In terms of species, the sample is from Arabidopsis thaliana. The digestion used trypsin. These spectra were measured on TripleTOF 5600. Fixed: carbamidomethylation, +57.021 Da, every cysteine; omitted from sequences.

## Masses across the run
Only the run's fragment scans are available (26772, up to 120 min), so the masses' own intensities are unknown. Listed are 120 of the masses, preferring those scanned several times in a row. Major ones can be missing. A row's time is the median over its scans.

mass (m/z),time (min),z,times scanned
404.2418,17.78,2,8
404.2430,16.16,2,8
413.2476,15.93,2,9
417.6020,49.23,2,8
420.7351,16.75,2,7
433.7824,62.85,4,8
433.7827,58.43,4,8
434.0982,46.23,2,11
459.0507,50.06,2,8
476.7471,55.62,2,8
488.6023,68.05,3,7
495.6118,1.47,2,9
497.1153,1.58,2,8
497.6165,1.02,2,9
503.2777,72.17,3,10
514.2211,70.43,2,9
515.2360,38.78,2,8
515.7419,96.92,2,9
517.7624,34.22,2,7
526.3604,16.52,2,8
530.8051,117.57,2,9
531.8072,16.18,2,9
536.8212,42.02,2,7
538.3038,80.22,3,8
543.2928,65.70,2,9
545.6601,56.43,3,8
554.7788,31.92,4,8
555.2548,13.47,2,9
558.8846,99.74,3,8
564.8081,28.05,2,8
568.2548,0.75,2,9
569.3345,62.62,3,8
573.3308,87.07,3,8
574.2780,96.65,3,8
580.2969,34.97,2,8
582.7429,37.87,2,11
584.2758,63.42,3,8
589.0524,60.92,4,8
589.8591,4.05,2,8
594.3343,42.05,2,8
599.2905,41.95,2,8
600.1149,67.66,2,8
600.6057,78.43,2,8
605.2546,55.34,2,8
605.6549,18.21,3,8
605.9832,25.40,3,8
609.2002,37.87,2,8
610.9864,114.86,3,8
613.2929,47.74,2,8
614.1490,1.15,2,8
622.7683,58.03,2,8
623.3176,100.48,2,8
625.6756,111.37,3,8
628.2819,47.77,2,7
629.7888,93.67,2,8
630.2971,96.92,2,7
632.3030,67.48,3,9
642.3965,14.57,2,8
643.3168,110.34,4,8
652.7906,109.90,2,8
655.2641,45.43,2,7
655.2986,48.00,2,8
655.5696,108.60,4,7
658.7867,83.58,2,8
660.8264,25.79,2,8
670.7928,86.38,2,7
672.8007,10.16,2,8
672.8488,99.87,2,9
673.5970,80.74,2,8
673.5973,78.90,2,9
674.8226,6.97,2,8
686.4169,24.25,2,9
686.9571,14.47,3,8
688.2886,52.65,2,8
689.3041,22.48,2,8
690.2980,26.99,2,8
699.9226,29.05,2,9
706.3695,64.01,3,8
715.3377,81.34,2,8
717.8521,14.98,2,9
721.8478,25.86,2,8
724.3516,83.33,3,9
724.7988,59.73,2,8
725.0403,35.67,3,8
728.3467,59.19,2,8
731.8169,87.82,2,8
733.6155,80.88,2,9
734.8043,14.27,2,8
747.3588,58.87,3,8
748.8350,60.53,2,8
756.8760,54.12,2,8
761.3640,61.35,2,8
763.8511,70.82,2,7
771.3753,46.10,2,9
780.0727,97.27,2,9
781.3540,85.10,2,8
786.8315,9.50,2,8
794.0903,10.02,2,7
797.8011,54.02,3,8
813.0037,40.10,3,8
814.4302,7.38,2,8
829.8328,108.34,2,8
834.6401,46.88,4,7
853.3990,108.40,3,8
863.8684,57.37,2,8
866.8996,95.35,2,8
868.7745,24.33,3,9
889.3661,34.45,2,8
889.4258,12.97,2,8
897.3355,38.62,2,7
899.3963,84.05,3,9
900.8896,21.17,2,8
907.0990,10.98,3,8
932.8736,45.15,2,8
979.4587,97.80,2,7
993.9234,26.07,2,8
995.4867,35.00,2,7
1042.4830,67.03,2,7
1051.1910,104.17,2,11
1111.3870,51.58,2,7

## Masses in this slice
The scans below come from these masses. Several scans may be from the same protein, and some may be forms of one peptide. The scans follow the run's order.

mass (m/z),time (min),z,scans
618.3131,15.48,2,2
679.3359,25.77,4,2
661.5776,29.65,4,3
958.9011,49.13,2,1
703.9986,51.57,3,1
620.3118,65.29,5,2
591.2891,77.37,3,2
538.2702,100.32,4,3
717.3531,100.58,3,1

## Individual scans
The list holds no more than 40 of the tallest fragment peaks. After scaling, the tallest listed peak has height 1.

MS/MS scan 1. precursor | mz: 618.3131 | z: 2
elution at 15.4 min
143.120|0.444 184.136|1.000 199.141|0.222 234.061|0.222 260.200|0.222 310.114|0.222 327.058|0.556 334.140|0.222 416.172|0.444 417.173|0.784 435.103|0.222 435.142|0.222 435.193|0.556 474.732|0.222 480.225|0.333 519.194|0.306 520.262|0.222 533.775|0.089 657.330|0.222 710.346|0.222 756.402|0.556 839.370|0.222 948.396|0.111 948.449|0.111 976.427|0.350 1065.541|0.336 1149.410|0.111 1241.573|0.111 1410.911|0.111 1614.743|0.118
Peak labels:
| m/z | ion |
|---|---|
| 143.12 | a2 |
| 260.20 | y2 |
| 310.11 | int(DGH) |
| 480.23 | b5 |
| 657.33 | y5 |
| 756.40 | y6 |
| 839.37 | b8 |
| 976.43 | b9 |
Call: GLDGHVMEHLK
How sure: probable
Source protein: AT4G23670 protein (At4g23670, Q9SUR0)

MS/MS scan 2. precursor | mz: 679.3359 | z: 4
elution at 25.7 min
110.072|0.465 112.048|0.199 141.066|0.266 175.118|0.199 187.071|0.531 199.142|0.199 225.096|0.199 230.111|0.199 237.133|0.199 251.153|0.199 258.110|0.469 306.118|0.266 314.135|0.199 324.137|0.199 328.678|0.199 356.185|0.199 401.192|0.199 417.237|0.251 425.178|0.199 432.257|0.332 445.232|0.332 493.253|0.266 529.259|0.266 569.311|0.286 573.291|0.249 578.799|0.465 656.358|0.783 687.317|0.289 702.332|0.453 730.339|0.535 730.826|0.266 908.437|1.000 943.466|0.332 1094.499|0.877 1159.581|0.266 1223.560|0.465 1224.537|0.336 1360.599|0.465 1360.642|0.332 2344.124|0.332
Peak labels:
| m/z | ion |
|---|---|
| 110.07 | immonium H |
| 175.12 | y1 |
| 187.07 | b2 |
| 230.11 | a3 |
| 237.13 | int(VH) |
| 251.15 | int(HI) |
| 258.11 | b3 |
| 328.68 | y6++ |
| 432.26 | y4 |
| 445.23 | int(IGHH) |
| 493.25 | int(HIQN) |
| 529.26 | b10++ |
| 569.31 | y5 |
| 578.80 | b11++ |
| 656.36 | y6 |
| 702.33 | b7 |
| 730.34 | y13++ |
| 908.44 | y8 |
| 943.47 | b9 |
| 1094.50 | y10 |
| 1223.56 | y11 |
| 1360.60 | y12 |
| 2344.12 | y21 |
Call: ADAIGHHIQNVVVHEGEHDSHGSIR
How sure: secure
Source protein: AT4G23670 protein (At4g23670, Q9SUR0)

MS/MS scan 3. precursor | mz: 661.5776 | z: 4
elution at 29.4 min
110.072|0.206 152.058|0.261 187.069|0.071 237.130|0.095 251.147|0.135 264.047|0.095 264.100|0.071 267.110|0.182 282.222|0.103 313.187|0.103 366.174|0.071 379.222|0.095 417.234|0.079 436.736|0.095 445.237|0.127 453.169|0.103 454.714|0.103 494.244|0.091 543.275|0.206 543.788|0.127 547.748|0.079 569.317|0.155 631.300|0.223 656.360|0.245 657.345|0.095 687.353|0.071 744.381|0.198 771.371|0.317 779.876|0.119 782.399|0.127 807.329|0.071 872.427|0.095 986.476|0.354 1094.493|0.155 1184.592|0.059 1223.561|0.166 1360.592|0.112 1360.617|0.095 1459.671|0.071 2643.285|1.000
Relative to scan 2, this peptide measures about 71.03 Da lighter. Shared peaks include that scan's y5, y6, y10, y11 and y12. Shifted by that mass, divided by the ion's charge: that scan's b7 to 631.30 (b6 here), b9 to 872.43 (b8 here), b11++ to 543.28 (b10++ here).
Peak labels:
| m/z | ion |
|---|---|
| 110.07 | immonium H |
| 187.07 | b2 |
| 251.15 | int(HI) |
| 267.11 | int(HE) |
| 313.19 | int(NVV) |
| 366.17 | int(VHE) |
| 453.17 | int(HEGE) |
| 454.71 | y8++ |
| 494.24 | b5 |
| 543.28 | b10++ |
| 547.75 | y10++ |
| 569.32 | y5 |
| 631.30 | b6 |
| 656.36 | y6 |
| 744.38 | b7 |
| 771.37 | y7 |
| 779.88 | y14++ |
| 872.43 | b8 |
| 986.48 | b9 |
| 1094.49 | y10 |
| 1223.56 | y11 |
| 1360.59 | y12 |
| 1459.67 | y13 |
Call: DAIGHHIQNVVVHEGEHDSHGSIR
How sure: secure
Source protein: AT4G23670 protein (At4g23670, Q9SUR0)

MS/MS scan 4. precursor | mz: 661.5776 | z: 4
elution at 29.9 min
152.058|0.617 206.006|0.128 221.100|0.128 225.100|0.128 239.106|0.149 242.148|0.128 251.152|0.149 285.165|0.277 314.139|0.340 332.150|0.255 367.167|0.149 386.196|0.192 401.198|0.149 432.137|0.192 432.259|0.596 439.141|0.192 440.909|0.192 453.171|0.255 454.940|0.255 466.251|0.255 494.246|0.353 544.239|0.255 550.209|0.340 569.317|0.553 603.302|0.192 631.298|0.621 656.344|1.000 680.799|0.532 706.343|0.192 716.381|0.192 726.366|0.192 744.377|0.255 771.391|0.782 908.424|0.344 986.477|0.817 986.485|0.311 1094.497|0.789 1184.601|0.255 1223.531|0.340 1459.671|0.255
Same precursor as scan 3 and at about the same time. Recurring here: that scan's b5, b6, b7, b9, y5, y6, y10 and y13.
Peak labels:
| m/z | ion |
|---|---|
| 225.10 | int(SH) |
| 242.15 | int(IQ) |
| 251.15 | int(HI) |
| 285.17 | y5++ |
| 386.20 | y7++ |
| 432.26 | y4 |
| 453.17 | int(HEGE) |
| 494.25 | b5 |
| 569.32 | y5 |
| 603.30 | a6 |
| 631.30 | b6 |
| 656.34 | y6 |
| 680.80 | y12++ |
| 716.38 | a7 |
| 726.37 | b7-H2O |
| 744.38 | b7 |
| 908.42 | y8 |
| 986.48 | b9 |
| 1094.50 | y10 |
| 1184.60 | b11 |
| 1223.53 | y11 |
| 1459.67 | y13 |
Call: DAIGHHIQNVVVHEGEHDSHGSIR
How sure: secure
Source protein: AT4G23670 protein (At4g23670, Q9SUR0)

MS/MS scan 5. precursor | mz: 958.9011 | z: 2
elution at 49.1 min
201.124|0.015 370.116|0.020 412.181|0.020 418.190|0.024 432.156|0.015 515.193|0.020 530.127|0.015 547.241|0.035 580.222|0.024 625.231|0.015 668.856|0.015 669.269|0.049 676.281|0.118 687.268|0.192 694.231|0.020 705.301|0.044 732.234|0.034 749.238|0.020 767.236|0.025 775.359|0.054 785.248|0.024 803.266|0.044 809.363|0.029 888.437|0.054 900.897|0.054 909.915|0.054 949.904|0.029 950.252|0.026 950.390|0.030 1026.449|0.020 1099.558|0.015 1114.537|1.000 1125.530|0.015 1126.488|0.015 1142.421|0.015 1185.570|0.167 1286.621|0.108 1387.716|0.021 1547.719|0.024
Peak labels:
| m/z | ion |
|---|---|
| 432.16 | b4-H3PO4 |
| 530.13 | b4 |
| 547.24 | y4 |
| 676.28 | y5 |
| 705.30 | b7-H3PO4 |
| 732.23 | b6 |
| 775.36 | y6 |
| 785.25 | b7-H2O |
| 803.27 | b7 |
| 809.36 | y14-NH3++ |
| 888.44 | y7 |
| 909.92 | parent-H3PO4++ |
| 949.90 | parent-H2O++ |
| 950.39 | parent-NH3++ |
| 1114.54 | y9 |
| 1142.42 | b10 |
| 1185.57 | y10 |
| 1286.62 | y11 |
| 1547.72 | y13 |
Call: T[Phospho]TSCTTAPELVEENER
How sure: uncertain
Other candidates: TTS[Phospho]CTTAPELVEENER - outside chance; TT[Phospho]SCTTAPELVEENER - outside chance
Source protein: Heat stress transcription factor B-2b (HSFB2B, Q9T0D3)

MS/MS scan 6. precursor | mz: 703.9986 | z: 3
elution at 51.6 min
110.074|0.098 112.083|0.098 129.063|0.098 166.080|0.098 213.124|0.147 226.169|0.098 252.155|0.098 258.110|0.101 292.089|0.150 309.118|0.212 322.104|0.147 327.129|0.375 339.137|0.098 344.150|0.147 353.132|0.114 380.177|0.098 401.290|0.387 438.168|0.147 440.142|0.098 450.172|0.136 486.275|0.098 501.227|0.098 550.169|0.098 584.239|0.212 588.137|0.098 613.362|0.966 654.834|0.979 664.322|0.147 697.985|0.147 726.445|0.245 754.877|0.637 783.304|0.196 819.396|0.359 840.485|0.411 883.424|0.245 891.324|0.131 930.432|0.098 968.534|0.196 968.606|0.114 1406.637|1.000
Peak labels:
| m/z | ion |
|---|---|
| 110.07 | immonium H |
| 327.13 | b3-H2O |
| 339.14 | int(SNH) |
| 401.29 | y3 |
| 584.24 | b5-H2O |
| 613.36 | y5 |
| 697.99 | parent-H2O+++ |
| 726.45 | y6 |
| 754.88 | y13++ |
| 819.40 | y14++ |
| 840.49 | y7 |
| 883.42 | y15++ |
| 891.32 | b8 |
| 968.53 | y8 |
Call: ESQQESDSNHQNLPDLIR
How sure: secure
Source protein: Eukaryotic translation initiation factor 4B2 (EIF4B2, Q9SAD7)

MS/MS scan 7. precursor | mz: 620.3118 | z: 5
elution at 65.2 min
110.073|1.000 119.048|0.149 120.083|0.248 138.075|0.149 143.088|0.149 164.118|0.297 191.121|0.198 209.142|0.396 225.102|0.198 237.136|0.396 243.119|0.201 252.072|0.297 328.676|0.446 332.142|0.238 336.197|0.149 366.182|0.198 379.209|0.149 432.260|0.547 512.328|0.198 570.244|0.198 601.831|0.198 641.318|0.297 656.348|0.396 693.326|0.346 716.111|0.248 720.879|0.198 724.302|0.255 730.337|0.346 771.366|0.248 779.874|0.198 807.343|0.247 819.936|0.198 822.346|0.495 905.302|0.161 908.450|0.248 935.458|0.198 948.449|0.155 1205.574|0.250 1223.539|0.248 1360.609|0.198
Relative to scan 2, this peptide measures about 383.21 Da heavier. Recurring here: scan 2's y4, y6, y6++, y8, y11, y12 and y13++.
Peak labels:
| m/z | ion |
|---|---|
| 110.07 | immonium H |
| 120.08 | immonium F |
| 209.14 | a2 |
| 237.14 | b2 |
| 328.68 | y6++ |
| 366.18 | int(VHE) |
| 379.21 | int(HIQ) |
| 432.26 | y4 |
| 656.35 | y6 |
| 730.34 | y13++ |
| 771.37 | y7 |
| 779.87 | y14++ |
| 819.94 | b15++ |
| 908.45 | y8 |
| 1223.54 | y11 |
| 1360.61 | y12 |
Call: HVFADAIGHHIQNVVVHEGEHDSHGSIR
How sure: probable
Source protein: AT4G23670 protein (At4g23670, Q9SUR0)

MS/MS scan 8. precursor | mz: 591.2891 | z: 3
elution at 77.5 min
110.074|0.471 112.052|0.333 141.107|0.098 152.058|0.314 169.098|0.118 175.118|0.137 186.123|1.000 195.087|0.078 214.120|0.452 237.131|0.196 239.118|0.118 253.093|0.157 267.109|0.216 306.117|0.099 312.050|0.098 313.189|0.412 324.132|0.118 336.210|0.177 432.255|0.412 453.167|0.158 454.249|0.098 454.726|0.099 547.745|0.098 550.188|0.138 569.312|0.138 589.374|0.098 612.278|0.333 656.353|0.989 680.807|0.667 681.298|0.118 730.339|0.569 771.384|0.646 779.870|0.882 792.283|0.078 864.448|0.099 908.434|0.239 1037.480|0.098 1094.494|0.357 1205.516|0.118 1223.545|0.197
Against scan 3, this peptide measures about 871.44 Da lighter. Recurring here: scan 3's y5, y6, y7, y10, y10++, y11 and y14++.
Peak labels:
| m/z | ion |
|---|---|
| 175.12 | y1 |
| 186.12 | a2 |
| 195.09 | int(HG) |
| 214.12 | b2 |
| 253.09 | int(HD) |
| 267.11 | int(HE) |
| 313.19 | b3 |
| 324.13 | int(HEG) |
| 432.26 | y4 |
| 454.73 | y8++ |
| 547.75 | y10++ |
| 569.31 | y5 |
| 612.28 | y11++ |
| 656.35 | y6 |
| 680.81 | y12++ |
| 730.34 | y13++ |
| 771.38 | y7 |
| 779.87 | y14++ |
| 908.43 | y8 |
| 1037.48 | y9 |
| 1094.49 | y10 |
| 1205.52 | y11-H2O |
| 1223.55 | y11 |
Call: NVVVHEGEHDSHGSIR
How sure: secure
Source protein: AT4G23670 protein (At4g23670, Q9SUR0)

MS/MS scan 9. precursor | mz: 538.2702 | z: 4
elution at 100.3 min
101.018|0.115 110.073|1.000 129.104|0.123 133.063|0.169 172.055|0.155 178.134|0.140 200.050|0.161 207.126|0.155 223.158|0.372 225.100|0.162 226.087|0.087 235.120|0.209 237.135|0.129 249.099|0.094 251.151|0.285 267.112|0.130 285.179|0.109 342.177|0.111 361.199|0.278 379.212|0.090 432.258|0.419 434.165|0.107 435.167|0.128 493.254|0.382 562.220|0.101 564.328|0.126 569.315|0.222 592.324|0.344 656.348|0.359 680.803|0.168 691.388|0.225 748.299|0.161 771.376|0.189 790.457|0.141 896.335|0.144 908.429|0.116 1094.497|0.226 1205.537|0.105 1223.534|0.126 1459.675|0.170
Compared with scan 8, this peptide measures about 378.21 Da heavier. Recurring here: scan 8's y4, y5, y6, y7, y8, y10, y11 and y12++. Shifted by that mass: that scan's b2 to 592.32 (b5 here), b3 to 691.39 (b6 here).
Peak labels:
| m/z | ion |
|---|---|
| 110.07 | immonium H |
| 223.16 | a2 |
| 225.10 | int(SH) |
| 237.14 | int(VH) |
| 249.10 | int(HE-H2O) |
| 251.15 | b2 |
| 267.11 | int(HE) |
| 342.18 | int(QNV) |
| 361.20 | b3-H2O |
| 379.21 | b3 |
| 432.26 | y4 |
| 493.25 | b4 |
| 564.33 | a5 |
| 569.32 | y5 |
| 592.32 | b5 |
| 656.35 | y6 |
| 680.80 | y12++ |
| 691.39 | b6 |
| 771.38 | y7 |
| 790.46 | b7 |
| 908.43 | y8 |
| 1094.50 | y10 |
| 1205.54 | y11-H2O |
| 1223.53 | y11 |
| 1459.68 | y13 |
Call: HIQNVVVHEGEHDSHGSIR
How sure: secure
Source protein: AT4G23670 protein (At4g23670, Q9SUR0)

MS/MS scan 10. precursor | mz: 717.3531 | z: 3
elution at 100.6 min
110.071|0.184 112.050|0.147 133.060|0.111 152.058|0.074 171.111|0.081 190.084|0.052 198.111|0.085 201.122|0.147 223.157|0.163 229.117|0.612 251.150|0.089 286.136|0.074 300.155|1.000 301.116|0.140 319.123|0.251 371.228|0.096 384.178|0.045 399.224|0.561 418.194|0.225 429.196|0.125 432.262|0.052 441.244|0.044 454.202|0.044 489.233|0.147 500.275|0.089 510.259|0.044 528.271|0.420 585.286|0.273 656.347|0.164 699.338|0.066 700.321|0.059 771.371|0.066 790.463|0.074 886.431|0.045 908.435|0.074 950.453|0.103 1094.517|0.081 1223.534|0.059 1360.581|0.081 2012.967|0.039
The same neutral mass as scan 9, at another charge and at about the same time. The peaks in common include scan 9's b2, b7, y4, y6, y7, y8, y10 and y11.
Peak labels:
| m/z | ion |
|---|---|
| 110.07 | immonium H |
| 223.16 | a2 |
| 251.15 | b2 |
| 432.26 | y4 |
| 441.24 | int(QNVV) |
| 656.35 | y6 |
| 771.37 | y7 |
| 790.46 | b7 |
| 886.43 | y16++ |
| 908.44 | y8 |
| 950.45 | y17++ |
| 1094.52 | y10 |
| 1223.53 | y11 |
| 1360.58 | y12 |
| 2012.97 | y18 |
Call: HIQNVVVHEGEHDSHGSIR
How sure: secure
Source protein: AT4G23670 protein (At4g23670, Q9SUR0)

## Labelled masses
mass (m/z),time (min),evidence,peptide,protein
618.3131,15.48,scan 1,GLDGHVMEHLK,AT4G23670 protein (Q9SUR0)
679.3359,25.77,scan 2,ADAIGHHIQNVVVHEGEHDSHGSIR,AT4G23670 protein (Q9SUR0)
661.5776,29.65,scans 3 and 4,DAIGHHIQNVVVHEGEHDSHGSIR,AT4G23670 protein (Q9SUR0)
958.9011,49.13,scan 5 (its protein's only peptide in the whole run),T[Phospho]TSCTTAPELVEENER (site uncertain),HSFB2B (rests on one peptide)
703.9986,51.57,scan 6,ESQQESDSNHQNLPDLIR,EIF4B2
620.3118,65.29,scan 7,HVFADAIGHHIQNVVVHEGEHDSHGSIR,AT4G23670 protein (Q9SUR0)
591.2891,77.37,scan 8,NVVVHEGEHDSHGSIR,AT4G23670 protein (Q9SUR0)
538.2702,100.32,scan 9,HIQNVVVHEGEHDSHGSIR,AT4G23670 protein (Q9SUR0)
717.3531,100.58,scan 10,HIQNVVVHEGEHDSHGSIR,AT4G23670 protein (Q9SUR0)

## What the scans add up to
- Scans 1, 2, 3, 4, 7, 8, 9 and 10: 6 peptides of AT4G23670 protein (At4g23670, Q9SUR0). These scans cover residues 29-56 and 86-96 of its 151 residues.